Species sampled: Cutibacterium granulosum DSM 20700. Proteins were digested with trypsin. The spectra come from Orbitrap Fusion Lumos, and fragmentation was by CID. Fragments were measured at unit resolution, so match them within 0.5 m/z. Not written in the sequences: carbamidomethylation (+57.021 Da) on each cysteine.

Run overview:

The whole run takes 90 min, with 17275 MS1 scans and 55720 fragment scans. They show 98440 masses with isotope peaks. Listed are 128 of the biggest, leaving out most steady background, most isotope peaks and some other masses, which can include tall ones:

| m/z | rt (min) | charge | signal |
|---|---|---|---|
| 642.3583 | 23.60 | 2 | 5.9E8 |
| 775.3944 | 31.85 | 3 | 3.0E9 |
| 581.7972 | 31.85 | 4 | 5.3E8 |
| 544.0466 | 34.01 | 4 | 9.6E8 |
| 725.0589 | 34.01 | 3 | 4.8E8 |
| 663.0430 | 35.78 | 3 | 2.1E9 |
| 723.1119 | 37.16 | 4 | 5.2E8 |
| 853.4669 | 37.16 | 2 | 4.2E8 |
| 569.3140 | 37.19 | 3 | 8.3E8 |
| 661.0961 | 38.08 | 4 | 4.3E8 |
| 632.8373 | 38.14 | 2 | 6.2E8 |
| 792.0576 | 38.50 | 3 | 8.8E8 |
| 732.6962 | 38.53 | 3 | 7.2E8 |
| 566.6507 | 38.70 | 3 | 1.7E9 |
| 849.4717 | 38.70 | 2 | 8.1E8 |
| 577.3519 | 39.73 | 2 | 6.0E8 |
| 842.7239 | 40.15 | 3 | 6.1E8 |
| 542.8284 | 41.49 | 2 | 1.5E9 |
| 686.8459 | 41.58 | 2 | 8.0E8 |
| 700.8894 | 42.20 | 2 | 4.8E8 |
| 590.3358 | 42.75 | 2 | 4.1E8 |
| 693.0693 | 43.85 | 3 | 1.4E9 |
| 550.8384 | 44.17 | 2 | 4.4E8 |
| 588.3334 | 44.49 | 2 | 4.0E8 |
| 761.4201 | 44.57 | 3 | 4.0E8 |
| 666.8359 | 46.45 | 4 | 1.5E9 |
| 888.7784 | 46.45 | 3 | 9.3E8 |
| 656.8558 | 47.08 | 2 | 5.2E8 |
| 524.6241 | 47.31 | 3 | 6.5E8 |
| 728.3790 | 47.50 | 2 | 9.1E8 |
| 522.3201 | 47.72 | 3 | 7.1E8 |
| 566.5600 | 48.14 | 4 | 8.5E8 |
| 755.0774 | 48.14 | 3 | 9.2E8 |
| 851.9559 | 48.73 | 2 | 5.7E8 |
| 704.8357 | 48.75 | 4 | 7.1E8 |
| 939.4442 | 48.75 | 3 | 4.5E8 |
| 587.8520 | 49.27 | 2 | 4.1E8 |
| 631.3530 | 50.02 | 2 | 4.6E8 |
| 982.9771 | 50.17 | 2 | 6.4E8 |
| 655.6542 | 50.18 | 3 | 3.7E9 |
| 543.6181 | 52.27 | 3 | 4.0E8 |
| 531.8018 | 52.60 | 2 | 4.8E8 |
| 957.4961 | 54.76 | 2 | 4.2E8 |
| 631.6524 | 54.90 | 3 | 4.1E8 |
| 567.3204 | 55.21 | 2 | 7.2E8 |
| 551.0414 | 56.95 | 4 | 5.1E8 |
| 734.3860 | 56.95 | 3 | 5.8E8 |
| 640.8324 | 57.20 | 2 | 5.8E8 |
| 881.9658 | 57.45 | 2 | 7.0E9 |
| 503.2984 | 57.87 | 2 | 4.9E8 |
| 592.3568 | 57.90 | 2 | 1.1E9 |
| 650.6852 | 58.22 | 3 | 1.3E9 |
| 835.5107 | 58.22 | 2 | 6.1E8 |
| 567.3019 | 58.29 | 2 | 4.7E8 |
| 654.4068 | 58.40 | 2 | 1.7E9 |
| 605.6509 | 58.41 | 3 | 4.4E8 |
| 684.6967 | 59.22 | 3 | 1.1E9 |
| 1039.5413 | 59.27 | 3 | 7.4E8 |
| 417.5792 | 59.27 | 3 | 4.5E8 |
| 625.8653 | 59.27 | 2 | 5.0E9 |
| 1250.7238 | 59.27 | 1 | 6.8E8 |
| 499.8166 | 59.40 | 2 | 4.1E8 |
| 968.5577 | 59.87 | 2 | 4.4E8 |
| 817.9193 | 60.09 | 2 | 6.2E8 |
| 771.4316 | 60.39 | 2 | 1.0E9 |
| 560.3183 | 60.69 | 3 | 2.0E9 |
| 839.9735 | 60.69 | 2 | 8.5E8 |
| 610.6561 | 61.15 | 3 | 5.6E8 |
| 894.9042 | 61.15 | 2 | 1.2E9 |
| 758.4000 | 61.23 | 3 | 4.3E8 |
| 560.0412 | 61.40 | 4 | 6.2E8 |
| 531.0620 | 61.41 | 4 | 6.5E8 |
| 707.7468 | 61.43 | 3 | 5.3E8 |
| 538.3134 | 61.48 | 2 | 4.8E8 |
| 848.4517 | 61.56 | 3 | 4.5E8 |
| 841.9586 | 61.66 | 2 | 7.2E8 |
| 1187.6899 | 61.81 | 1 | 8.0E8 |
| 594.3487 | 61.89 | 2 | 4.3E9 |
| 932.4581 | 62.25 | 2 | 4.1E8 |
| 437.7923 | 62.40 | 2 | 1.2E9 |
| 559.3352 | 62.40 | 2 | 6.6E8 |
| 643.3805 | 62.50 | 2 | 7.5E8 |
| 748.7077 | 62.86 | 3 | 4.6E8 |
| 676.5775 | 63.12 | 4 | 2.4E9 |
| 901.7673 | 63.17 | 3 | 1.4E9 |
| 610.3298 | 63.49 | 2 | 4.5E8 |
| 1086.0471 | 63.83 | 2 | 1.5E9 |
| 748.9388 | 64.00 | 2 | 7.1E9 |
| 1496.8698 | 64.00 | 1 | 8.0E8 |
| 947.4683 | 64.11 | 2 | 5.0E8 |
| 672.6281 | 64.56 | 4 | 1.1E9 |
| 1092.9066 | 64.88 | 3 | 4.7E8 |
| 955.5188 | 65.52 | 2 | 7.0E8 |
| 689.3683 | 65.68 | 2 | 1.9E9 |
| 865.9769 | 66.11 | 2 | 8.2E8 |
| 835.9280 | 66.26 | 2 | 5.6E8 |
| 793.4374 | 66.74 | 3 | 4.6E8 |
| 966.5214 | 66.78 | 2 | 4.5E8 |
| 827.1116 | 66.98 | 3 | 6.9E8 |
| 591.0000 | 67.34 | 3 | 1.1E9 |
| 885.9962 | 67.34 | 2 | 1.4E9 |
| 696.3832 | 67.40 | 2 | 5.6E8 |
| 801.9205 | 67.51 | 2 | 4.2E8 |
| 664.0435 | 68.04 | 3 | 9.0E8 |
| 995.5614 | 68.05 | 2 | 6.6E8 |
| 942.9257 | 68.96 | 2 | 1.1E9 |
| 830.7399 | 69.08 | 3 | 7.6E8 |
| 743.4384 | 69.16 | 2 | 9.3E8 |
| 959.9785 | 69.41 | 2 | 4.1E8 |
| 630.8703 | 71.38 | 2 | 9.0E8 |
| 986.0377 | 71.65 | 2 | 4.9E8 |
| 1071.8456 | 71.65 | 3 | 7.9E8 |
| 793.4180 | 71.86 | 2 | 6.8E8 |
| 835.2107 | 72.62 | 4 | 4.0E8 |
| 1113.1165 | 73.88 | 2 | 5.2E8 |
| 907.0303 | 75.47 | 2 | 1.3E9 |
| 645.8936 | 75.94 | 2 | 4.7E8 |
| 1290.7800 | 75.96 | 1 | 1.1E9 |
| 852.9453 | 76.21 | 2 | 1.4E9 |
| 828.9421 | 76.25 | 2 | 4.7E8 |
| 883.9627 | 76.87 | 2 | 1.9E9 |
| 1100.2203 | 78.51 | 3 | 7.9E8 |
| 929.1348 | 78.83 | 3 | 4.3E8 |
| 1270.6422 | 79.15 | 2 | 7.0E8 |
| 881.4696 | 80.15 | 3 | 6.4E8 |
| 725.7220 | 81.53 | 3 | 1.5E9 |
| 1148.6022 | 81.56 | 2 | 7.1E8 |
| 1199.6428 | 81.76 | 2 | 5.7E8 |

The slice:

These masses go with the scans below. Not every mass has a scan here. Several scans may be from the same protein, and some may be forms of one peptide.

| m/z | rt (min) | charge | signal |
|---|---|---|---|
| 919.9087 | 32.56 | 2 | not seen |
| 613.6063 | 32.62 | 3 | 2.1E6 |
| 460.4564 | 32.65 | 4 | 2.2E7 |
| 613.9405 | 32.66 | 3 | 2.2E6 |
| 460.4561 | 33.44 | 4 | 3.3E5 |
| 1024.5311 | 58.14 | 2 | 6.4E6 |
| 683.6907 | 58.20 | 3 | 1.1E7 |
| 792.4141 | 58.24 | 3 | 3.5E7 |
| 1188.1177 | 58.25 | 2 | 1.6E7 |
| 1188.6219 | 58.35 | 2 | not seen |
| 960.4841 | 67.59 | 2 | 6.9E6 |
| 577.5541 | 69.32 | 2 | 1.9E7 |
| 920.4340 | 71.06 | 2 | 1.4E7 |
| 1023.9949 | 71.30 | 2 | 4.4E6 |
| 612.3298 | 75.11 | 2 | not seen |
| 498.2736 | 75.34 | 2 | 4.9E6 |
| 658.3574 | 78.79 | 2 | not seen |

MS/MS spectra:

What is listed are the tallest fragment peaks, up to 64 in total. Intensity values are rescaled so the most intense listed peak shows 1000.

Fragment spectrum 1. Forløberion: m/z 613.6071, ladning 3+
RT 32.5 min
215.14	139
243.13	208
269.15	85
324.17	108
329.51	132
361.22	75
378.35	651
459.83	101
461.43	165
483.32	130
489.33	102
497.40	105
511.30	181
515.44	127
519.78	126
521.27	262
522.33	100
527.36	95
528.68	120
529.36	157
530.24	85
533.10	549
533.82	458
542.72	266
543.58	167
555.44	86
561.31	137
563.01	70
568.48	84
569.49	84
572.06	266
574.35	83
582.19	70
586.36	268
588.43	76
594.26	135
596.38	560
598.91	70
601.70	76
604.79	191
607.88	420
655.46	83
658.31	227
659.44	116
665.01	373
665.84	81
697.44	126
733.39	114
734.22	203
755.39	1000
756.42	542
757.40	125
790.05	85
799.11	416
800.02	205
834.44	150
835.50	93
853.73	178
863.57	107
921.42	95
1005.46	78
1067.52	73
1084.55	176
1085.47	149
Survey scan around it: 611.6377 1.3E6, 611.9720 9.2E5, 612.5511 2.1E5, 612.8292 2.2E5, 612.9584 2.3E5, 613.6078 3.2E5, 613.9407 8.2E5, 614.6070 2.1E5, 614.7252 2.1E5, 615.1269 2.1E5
Best hit: LEMHWHSYPHCWR
Reliability: very high, 99%
Assigned peaks: 361.22 (y2); 521.27 (y3); 658.31 (y4); 755.39 (y5); 378.35 (y5++); 459.83 (y6++); 1005.46 (y7); 572.06 (y8++); 665.01 (y9++); 733.39 (y10++); 799.11 (y11++); 533.10 (y11+++); 863.57 (y12++); 243.13 (b2); 511.30 (b4); 697.44 (b5); 834.44 (b6); 921.42 (b7); 461.43 (b7++); 1084.55 (b8); 542.72 (b8++); 563.01 (y8-H2O++); 533.82 (b8-H2O++); 582.19 (b9-H2O++); 215.14 (a2); 607.88 (precursor-H2O+++); 522.33 (y3 M+1); 659.44 (y4 M+1); 756.42 (y5 M+1); 835.50 (b6 M+1); 1085.47 (b8 M+1)

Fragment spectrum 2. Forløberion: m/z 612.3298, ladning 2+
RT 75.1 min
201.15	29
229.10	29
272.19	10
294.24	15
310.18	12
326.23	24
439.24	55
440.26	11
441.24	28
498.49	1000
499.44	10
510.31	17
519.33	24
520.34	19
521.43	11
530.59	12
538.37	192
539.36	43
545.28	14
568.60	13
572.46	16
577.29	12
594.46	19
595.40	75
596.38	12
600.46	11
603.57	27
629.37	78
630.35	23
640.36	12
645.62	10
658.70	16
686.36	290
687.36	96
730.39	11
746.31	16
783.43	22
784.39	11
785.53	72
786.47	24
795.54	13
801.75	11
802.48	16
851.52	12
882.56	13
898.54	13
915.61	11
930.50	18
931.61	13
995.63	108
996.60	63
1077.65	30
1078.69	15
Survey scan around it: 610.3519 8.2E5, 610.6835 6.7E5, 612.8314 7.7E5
Best hit: DLPLVGGMFFK
Reliability: very high, 99%
Assigned peaks: 441.24 (y3); 629.37 (y5); 686.36 (y6); 785.53 (y7); 995.63 (y9); 498.49 (y9++); 229.10 (b2); 326.23 (b3); 439.24 (b4); 538.37 (b5); 595.40 (b6); 783.43 (b8); 1077.65 (b10); 201.15 (a2); 603.57 (precursor-H2O++); 440.26 (b4 M+1); 539.36 (b5 M+1); 596.38 (b6 M+1); 630.35 (y5 M+1); 687.36 (y6 M+1); 784.39 (b8 M+1); 786.47 (y7 M+1); 996.60 (y9 M+1); 1078.69 (b10 M+1)

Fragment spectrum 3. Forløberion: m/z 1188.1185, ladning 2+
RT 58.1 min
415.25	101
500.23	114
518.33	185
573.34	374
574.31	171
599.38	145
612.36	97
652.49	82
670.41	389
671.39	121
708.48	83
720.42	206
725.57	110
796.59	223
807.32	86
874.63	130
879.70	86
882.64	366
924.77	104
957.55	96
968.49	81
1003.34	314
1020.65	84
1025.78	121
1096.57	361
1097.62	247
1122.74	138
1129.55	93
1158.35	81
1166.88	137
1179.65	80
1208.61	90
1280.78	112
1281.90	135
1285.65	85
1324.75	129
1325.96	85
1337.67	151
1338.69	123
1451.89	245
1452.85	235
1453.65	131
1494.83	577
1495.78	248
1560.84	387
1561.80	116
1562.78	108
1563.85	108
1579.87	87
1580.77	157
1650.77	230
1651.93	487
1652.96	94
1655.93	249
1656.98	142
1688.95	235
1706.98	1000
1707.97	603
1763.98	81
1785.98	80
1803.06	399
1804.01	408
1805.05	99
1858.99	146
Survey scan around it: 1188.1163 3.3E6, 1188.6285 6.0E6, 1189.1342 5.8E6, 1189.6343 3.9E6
Best hit: LKEQLLAQNESTNWFPDTIK
Reliability: very high, 99%
Assigned peaks: 573.34 (y5); 720.42 (y6); 1208.61 (y10); 1337.67 (y11); 1579.87 (y13); 1650.77 (y14); 1763.98 (y15); 882.64 (y15++); 1003.34 (y17++); 612.36 (b5); 725.57 (b6); 796.59 (b7); 1655.93 (b14); 1803.06 (b15); 1858.99 (y16-H2O); 1122.74 (y19-H2O++); 708.48 (b6-NH3); 1785.98 (b15-NH3); 1020.65 (b9-H2O or y8); 1451.89 (b13-H2O or y12); 574.31 (y5 M+1); 1338.69 (y11 M+1); 1656.98 (b14 M+1); 1804.01 (b15 M+1)

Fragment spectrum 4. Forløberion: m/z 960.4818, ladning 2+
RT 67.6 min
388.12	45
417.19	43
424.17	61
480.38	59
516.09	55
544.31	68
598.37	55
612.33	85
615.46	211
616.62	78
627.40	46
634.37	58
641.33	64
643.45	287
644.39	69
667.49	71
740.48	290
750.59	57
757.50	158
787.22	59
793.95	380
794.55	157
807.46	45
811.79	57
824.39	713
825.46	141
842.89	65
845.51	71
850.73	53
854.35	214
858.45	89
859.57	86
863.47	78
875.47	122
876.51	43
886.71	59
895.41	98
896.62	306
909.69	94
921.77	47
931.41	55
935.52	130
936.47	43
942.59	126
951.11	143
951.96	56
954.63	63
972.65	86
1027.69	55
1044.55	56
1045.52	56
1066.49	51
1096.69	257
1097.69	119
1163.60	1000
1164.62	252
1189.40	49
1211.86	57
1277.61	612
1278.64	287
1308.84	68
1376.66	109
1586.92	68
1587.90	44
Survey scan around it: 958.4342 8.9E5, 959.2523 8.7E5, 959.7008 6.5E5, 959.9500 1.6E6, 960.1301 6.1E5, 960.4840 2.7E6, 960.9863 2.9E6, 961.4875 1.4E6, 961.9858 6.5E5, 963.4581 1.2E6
Best hit: YGLPLVNPIEPDGTFCK
Reliability: very high, 99%
Assigned peaks: 612.33 (y5); 824.39 (y7); 1066.49 (y9); 1163.60 (y10); 1277.61 (y11); 1376.66 (y12); 1586.92 (y14); 793.95 (y14++); 850.73 (y15++); 544.31 (b5); 643.45 (b6); 757.50 (b7); 1096.69 (b10); 1308.84 (b12); 807.46 (y7-NH3); 935.52 (y8-H2O); 740.48 (b7-NH3); 615.46 (a6); 644.39 (b6 M+1); 825.46 (y7 M+1); 1097.69 (b10 M+1); 1164.62 (y10 M+1); 1278.64 (y11 M+1); 1587.90 (y14 M+1)

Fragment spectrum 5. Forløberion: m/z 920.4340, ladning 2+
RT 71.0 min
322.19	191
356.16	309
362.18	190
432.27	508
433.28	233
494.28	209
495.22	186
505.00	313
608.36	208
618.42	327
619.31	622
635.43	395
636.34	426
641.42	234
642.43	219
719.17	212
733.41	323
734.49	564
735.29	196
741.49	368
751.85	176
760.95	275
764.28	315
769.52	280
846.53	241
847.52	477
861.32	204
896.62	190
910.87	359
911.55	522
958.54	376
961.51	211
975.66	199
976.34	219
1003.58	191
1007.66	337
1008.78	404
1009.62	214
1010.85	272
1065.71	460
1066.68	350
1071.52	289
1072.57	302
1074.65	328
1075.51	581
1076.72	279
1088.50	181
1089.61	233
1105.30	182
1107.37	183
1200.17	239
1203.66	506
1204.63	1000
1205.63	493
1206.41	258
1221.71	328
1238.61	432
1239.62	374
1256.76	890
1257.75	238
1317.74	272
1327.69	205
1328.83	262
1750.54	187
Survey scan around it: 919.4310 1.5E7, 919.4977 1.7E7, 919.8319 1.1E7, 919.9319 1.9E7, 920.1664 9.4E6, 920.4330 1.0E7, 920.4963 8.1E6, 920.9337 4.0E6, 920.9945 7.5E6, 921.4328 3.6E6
Best hit: YGDWLENN[Deamidated]IDWAVSR via the M+1 peak
Reliability: moderate, 70%
Other contenders: YGDWLENNIDWAVSR via the M+2 peak - very low, 15%; other - very low, 15%
Either deamidation, or the instrument picked a heavier isotope.
Assigned peaks (top candidate): 432.27 (y4); 618.42 (y5); 733.41 (y6); 846.53 (y7); 961.51 (y8); 1075.51 (y9); 1204.63 (y10); 1317.74 (y11); 635.43 (b5); 764.28 (b6); 1221.71 (b10); 861.32 (b7-NH3); 976.34 (b8-NH3); 1088.50 (b9-H2O); 1089.61 (b9-NH3); 494.28 (a4); 910.87 (precursor-H2O++); 1205.63 (y10 M+1)

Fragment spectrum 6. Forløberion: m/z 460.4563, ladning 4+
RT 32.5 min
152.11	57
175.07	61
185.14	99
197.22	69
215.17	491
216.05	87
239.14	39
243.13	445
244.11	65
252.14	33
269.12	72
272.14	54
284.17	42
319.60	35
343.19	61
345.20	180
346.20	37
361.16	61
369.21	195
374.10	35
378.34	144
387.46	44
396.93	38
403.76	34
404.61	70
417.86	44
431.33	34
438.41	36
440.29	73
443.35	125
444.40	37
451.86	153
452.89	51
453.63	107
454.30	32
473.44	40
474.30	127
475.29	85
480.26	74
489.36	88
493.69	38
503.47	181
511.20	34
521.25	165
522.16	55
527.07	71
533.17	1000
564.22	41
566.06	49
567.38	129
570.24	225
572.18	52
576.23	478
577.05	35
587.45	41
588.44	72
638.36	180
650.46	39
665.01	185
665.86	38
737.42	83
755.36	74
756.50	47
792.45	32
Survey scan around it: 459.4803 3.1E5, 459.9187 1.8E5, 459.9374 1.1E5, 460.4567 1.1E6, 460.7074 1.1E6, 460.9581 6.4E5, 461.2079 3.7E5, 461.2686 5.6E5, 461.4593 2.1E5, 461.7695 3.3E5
Same neutral mass as scan 1, in a different charge state and at about the same time. The peaks in common include scan 1's b2, b4, y2, y3, y5, y5++, y9++ and y11+++.
Best hit: LEMHWHSYPHCWR
Reliability: very high, 99%
Assigned peaks: 175.07 (y1); 361.16 (y2); 521.25 (y3); 755.36 (y5); 378.34 (y5++); 503.47 (y7++); 665.01 (y9++); 489.36 (y10+++); 533.17 (y11+++); 576.23 (y12+++); 243.13 (b2); 374.10 (b3); 511.20 (b4); 737.42 (y5-H2O); 215.17 (a2); 522.16 (y3 M+1); 756.50 (y5 M+1)

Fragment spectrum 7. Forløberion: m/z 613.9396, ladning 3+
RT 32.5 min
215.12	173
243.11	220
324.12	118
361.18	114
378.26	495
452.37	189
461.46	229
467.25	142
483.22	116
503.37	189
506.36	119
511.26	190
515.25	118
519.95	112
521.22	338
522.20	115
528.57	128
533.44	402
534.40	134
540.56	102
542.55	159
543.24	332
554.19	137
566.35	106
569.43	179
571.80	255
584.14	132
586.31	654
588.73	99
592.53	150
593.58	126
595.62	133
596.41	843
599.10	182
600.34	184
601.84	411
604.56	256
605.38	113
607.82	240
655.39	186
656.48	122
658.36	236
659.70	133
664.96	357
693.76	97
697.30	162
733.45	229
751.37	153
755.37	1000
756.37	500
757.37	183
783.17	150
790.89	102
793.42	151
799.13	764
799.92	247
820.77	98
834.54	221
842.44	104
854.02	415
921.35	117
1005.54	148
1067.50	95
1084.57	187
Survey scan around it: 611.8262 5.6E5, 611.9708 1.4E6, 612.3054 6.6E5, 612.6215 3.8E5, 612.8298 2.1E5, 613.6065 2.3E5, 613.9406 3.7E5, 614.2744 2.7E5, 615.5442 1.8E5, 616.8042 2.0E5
Best hit: LEMHWHSYPHCWR via the M+1 peak
Reliability: very high, 99%
Assigned peaks: 361.18 (y2); 521.22 (y3); 658.36 (y4); 755.37 (y5); 378.26 (y5++); 1005.54 (y7); 503.37 (y7++); 571.80 (y8++); 664.96 (y9++); 733.45 (y10++); 799.13 (y11++); 243.11 (b2); 511.26 (b4); 697.30 (b5); 834.54 (b6); 921.35 (b7); 461.46 (b7++); 1084.57 (b8); 543.24 (b8++); 452.37 (b7-H2O++); 215.12 (a2); 607.82 (precursor-H2O+++); 522.20 (y3 M+1); 756.37 (y5 M+1)

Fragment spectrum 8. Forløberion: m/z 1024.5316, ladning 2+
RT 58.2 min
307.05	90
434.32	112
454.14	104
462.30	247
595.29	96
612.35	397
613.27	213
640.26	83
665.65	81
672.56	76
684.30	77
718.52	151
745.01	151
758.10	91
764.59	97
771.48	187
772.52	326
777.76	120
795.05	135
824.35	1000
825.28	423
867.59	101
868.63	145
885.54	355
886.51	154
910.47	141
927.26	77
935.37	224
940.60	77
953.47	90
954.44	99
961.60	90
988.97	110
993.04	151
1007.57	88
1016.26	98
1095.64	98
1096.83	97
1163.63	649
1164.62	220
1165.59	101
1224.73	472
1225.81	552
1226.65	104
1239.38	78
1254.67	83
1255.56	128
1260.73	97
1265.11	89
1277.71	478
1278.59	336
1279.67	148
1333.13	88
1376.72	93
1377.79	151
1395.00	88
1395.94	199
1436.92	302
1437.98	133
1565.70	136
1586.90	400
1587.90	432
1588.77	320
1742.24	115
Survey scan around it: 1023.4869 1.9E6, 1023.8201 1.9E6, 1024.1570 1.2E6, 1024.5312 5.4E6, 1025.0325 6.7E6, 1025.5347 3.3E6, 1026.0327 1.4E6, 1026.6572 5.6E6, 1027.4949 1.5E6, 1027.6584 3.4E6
Against scan 4, the neutral mass is about 128.10 Da heavier. The peaks in common include that scan's y5, y7, y10, y11, y12 and y14. Shifted by that mass: scan 4's b5 to 672.56 (b6 here), b6 to 771.48 (b7 here), b7 to 885.54 (b8 here), b10 to 1224.73 (b11 here), b12 to 1436.92 (b13 here).
Best hit: KYGLPLVNPIEPDGTFCK
Reliability: very high, 99%
Assigned peaks: 307.05 (y2); 454.14 (y3); 612.35 (y5); 824.35 (y7); 953.47 (y8); 1163.63 (y10); 1277.71 (y11); 1376.72 (y12); 1586.90 (y14); 462.30 (b4); 672.56 (b6); 771.48 (b7); 885.54 (b8); 1095.64 (b10); 1224.73 (b11); 1436.92 (b13); 595.29 (y5-NH3); 935.37 (y8-H2O); 867.59 (b8-H2O); 868.63 (b8-NH3); 434.32 (a4); 613.27 (y5 M+1); 825.28 (y7 M+1); 886.51 (b8 M+1); 1164.62 (y10 M+1); 1278.59 (y11 M+1); 1437.98 (b13 M+1); 1587.90 (y14 M+1)

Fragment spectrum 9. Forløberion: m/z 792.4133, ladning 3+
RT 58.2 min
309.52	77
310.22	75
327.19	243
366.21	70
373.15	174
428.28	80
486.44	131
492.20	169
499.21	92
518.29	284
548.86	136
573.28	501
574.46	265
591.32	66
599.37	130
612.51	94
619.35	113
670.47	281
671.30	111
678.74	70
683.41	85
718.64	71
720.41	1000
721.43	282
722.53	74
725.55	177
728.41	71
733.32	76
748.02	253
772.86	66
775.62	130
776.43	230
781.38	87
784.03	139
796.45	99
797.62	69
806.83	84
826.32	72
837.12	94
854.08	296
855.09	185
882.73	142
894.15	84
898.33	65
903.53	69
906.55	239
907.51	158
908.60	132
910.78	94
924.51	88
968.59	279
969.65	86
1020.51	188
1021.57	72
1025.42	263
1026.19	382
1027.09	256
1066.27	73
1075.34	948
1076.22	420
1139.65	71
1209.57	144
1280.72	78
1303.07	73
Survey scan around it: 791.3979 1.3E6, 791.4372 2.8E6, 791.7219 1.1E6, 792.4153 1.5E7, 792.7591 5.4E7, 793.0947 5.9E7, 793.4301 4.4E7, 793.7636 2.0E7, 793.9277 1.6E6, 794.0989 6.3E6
Same neutral mass as scan 3, in a different charge state and at about the same time. The peaks in common include that scan's b5, b6, b7, y5, y6 and y15++.
Best hit: LKEQLLAQNESTNWFPDTIK
Reliability: high, 90%
Assigned peaks: 573.28 (y5); 720.41 (y6); 906.55 (y7); 1020.51 (y8); 826.32 (y14++); 882.73 (y15++); 499.21 (b4); 612.51 (b5); 725.55 (b6); 796.45 (b7); 924.51 (b8); 678.74 (b12++); 721.43 (y6 M+1); 907.51 (y7 M+1)

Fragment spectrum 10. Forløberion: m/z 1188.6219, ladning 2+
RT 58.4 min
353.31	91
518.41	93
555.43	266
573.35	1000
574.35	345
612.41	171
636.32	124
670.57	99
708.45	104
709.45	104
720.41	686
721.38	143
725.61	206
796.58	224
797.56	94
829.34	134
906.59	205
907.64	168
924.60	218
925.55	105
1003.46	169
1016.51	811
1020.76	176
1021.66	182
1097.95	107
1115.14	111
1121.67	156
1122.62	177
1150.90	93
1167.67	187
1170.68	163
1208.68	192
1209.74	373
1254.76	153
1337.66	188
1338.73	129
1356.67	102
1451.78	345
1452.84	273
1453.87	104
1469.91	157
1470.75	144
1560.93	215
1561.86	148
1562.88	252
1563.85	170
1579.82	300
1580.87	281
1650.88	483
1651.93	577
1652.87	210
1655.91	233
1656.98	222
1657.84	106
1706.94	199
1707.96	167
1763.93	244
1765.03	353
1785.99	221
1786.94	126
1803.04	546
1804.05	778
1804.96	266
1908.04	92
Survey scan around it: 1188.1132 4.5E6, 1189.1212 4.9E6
Best hit: LKEQLLAQNESTNWFPDTIK via the M+1 peak
Reliability: high, 95%
Assigned peaks: 573.35 (y5); 720.41 (y6); 1121.67 (y9); 1208.68 (y10); 1337.66 (y11); 1451.78 (y12); 1579.82 (y13); 1650.88 (y14); 1763.93 (y15); 612.41 (b5); 725.61 (b6); 796.58 (b7); 924.60 (b8); 1167.67 (b10); 1254.76 (b11); 1469.91 (b13); 1655.91 (b14); 1803.04 (b15); 1115.14 (b19++); 555.43 (y5-H2O); 1562.88 (y13-NH3); 353.31 (b3-H2O); 708.45 (b6-NH3); 1021.66 (b9-NH3); 1785.99 (b15-NH3); 906.59 (b8-H2O or y7); 1003.46 (y8-NH3 or y17++); 1020.76 (b9-H2O or y8); 574.35 (y5 M+1); 721.38 (y6 M+1); 797.56 (b7 M+1); 925.55 (b8 M+1); 1470.75 (b13 M+1); 1563.85 (y13-NH3 M+1); 1580.87 (y13 M+1); 1651.93 (y14 M+1); 1656.98 (b14 M+1); 1786.94 (b15-NH3 M+1)

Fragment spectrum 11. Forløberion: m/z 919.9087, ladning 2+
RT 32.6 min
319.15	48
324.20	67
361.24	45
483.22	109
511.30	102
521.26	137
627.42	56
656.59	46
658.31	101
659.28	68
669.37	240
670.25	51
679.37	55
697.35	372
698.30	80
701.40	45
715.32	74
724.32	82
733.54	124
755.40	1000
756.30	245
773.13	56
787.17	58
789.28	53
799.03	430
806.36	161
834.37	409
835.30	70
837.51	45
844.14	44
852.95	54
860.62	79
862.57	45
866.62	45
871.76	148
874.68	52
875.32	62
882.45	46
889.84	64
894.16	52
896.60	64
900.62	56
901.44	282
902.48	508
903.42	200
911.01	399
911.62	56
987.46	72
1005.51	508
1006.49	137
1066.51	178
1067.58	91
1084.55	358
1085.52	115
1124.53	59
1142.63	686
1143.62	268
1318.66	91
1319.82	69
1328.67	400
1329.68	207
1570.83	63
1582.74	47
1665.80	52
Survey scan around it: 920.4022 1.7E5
Same neutral mass as scan 1, at another charge and at about the same time. Shared peaks include that scan's b8, y2, y3, y4, y5, y7, y10++ and y11++.
Best hit: LEMHWHSYPHCWR
Reliability: very high, 99%
Assigned peaks: 361.24 (y2); 521.26 (y3); 658.31 (y4); 755.40 (y5); 1005.51 (y7); 1142.63 (y8); 1328.67 (y9); 733.54 (y10++); 799.03 (y11++); 511.30 (b4); 697.35 (b5); 834.37 (b6); 1084.55 (b8); 1318.66 (b10); 901.44 (y6-NH3); 987.46 (y7-H2O); 1124.53 (y8-H2O); 724.32 (y10-H2O++); 679.37 (b5-H2O); 1066.51 (b8-H2O); 483.22 (a4); 669.37 (a5); 806.36 (a6); 911.01 (precursor-H2O++); 698.30 (b5 M+1); 756.30 (y5 M+1); 835.30 (b6 M+1); 1006.49 (y7 M+1); 1067.58 (b8-H2O M+1); 1085.52 (b8 M+1); 1143.62 (y8 M+1); 1319.82 (b10 M+1); 1329.68 (y9 M+1)

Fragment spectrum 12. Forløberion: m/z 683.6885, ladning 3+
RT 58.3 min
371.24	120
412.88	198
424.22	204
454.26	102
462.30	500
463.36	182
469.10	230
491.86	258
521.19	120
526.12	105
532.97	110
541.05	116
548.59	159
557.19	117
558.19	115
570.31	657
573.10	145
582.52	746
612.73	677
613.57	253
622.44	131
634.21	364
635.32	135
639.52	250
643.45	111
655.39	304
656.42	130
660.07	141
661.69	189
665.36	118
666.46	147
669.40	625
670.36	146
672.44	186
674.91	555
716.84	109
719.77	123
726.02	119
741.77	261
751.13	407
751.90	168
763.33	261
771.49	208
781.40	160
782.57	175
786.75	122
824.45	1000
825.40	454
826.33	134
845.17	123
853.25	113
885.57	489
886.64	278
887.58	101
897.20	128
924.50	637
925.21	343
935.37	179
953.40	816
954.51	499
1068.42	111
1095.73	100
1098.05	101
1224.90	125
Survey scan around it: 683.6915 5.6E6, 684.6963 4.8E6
Best hit: KYGLPLVNPIEPDGTFCK via the M+1 peak
Reliability: high, 95%
Assigned peaks: 454.26 (y3); 824.45 (y7); 412.88 (y7++); 953.40 (y8); 582.52 (y10++); 639.52 (y11++); 462.30 (b4); 672.44 (b6); 771.49 (b7); 885.57 (b8); 491.86 (b9++); 1095.73 (b10); 548.59 (b10++); 612.73 (b11++); 661.69 (b12++); 655.39 (b6-NH3); 463.36 (b4 M+1); 656.42 (b6-NH3 M+1); 825.40 (y7 M+1); 886.64 (b8 M+1); 954.51 (y8 M+1)

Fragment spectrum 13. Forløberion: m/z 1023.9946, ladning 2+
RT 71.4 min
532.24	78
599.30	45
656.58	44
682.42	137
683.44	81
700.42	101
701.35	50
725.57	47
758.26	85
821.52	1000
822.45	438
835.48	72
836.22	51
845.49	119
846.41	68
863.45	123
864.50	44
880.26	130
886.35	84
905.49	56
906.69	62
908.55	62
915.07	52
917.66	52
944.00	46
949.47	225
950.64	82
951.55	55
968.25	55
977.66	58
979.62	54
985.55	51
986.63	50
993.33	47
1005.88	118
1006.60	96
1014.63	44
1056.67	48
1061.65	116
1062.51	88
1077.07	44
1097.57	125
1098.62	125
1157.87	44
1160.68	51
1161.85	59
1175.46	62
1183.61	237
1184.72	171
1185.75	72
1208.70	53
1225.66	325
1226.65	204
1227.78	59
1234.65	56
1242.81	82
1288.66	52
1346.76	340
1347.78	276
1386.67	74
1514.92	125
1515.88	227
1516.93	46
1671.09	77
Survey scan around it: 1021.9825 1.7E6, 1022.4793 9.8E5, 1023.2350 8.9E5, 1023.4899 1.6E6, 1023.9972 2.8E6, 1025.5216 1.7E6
Best hit: CDTPLIYYAQPSWYIR via the M+1 peak
Reliability: high, 90%
Assigned peaks: 821.52 (y6); 949.47 (y7); 1183.61 (y9); 1346.76 (y10); 886.35 (y14++); 700.42 (b6); 863.45 (b7); 1097.57 (b9); 1225.66 (b10); 682.42 (b6-H2O); 845.49 (b7-H2O); 1208.70 (b10-NH3); 1014.63 (precursor-H2O++); 701.35 (b6 M+1); 822.45 (y6 M+1); 864.50 (b7 M+1); 950.64 (y7 M+1); 1184.72 (y9 M+1); 1226.65 (b10 M+1); 1347.78 (y10 M+1)

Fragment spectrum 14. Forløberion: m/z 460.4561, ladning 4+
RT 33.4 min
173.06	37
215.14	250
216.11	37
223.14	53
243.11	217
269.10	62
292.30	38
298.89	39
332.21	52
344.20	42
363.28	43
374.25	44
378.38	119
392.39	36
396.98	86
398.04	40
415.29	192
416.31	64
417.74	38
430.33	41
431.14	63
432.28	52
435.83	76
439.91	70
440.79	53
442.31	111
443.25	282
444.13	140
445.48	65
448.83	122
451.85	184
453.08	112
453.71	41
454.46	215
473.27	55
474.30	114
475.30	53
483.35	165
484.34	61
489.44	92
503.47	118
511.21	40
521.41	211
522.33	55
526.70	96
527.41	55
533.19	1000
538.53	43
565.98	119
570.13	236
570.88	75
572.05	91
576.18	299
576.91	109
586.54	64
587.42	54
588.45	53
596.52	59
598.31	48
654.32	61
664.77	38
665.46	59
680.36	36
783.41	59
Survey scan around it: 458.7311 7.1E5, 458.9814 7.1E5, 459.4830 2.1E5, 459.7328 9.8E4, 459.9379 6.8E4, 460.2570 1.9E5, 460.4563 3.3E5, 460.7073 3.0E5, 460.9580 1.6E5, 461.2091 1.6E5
The same precursor as scan 6. Shared peaks include that scan's b4, y3, y5++, y7++, y9++, y10+++, y11+++ and y12+++.
Best hit: LEMHWHSYPHCWR
Reliability: very high, 99%
Assigned peaks: 521.41 (y3); 378.38 (y5++); 503.47 (y7++); 572.05 (y8++); 664.77 (y9++); 489.44 (y10+++); 533.19 (y11+++); 576.18 (y12+++); 243.11 (b2); 374.25 (b3); 511.21 (b4); 417.74 (b6++); 215.14 (a2); 522.33 (y3 M+1)

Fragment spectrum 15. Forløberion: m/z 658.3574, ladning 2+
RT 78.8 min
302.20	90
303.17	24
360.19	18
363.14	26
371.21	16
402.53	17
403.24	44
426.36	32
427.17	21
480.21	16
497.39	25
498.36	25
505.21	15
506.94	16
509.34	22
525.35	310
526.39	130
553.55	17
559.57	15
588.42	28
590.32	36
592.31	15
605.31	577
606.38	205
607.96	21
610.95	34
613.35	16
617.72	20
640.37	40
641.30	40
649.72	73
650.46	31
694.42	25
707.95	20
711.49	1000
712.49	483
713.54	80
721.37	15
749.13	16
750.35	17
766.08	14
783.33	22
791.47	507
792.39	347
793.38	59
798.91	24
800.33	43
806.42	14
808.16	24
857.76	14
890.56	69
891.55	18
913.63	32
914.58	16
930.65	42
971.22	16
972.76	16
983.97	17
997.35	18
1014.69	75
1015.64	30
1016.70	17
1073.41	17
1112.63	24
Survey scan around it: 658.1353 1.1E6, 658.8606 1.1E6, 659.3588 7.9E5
Best hit: AQLLVWTTTPW
Reliability: very high, 98%
Assigned peaks: 302.20 (y2); 403.24 (y3); 605.31 (y5); 791.47 (y6); 890.56 (y7); 426.36 (b4); 525.35 (b5); 711.49 (b6); 913.63 (b8); 1014.69 (b9); 694.42 (b6-NH3); 497.39 (a5); 526.39 (b5 M+1); 606.38 (y5 M+1); 712.49 (b6 M+1); 891.55 (y7 M+1); 914.58 (b8 M+1); 1015.64 (b9 M+1)

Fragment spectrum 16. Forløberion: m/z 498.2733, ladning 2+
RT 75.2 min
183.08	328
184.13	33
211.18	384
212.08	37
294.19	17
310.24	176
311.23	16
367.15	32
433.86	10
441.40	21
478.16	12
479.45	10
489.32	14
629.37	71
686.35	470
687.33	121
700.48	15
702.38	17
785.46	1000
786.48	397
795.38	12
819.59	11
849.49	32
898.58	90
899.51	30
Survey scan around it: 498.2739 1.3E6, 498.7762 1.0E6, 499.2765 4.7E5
Compared with scan 2, the neutral mass is about 228.11 Da lighter. The peaks in common include scan 2's y3, y5, y6 and y7. Moved by the same mass: that scan's b4 to 211.18 (b2 here), b5 to 310.24 (b3 here), b6 to 367.15 (b4 here), b10 to 849.49 (b8 here).
Best hit: PLVGGMFFK
Reliability: very high, 99%
Assigned peaks: 294.19 (y2); 441.40 (y3); 629.37 (y5); 686.35 (y6); 785.46 (y7); 898.58 (y8); 211.18 (b2); 310.24 (b3); 367.15 (b4); 702.38 (b7); 849.49 (b8); 183.08 (a2); 687.33 (y6 M+1); 786.48 (y7 M+1); 899.51 (y8 M+1)

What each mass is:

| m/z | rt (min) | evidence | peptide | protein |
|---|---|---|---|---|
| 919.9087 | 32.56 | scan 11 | LEMHWHSYPHCWR | ileS |
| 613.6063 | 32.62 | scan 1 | LEMHWHSYPHCWR | ileS |
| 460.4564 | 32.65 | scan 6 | LEMHWHSYPHCWR | ileS |
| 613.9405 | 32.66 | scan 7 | LEMHWHSYPHCWR via the M+1 peak | ileS |
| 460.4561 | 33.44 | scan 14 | LEMHWHSYPHCWR | ileS |
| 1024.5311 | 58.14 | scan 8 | KYGLPLVNPIEPDGTFCK | ileS |
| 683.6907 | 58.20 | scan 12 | KYGLPLVNPIEPDGTFCK via the M+1 peak | ileS |
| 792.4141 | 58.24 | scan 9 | LKEQLLAQNESTNWFPDTIK | ileS |
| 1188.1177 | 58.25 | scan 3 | LKEQLLAQNESTNWFPDTIK | ileS |
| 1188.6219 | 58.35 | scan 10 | LKEQLLAQNESTNWFPDTIK via the M+1 peak | ileS |
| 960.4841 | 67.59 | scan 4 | YGLPLVNPIEPDGTFCK | ileS |
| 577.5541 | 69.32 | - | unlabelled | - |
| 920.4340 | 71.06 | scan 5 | YGDWLENN[Deamidated]IDWAVSR via the M+1 peak (uncertain) | ileS |
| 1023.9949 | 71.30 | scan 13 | CDTPLIYYAQPSWYIR via the M+1 peak | ileS |
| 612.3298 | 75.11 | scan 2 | DLPLVGGMFFK | ileS |
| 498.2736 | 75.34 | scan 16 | PLVGGMFFK | ileS |
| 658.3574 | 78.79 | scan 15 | AQLLVWTTTPW | ileS |

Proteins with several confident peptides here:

- Scans 1, 2, 3, 4, 5, 6, 7, 8, 9, 10, 11, 12, 13, 14, 15 and 16: 9 peptides of Isoleucine--tRNA ligase (ileS, A0A9X5LTS6). These scans cover residues 230-240, 376-404, 423-451, 455-474 and 478-492 of its 1136 residues.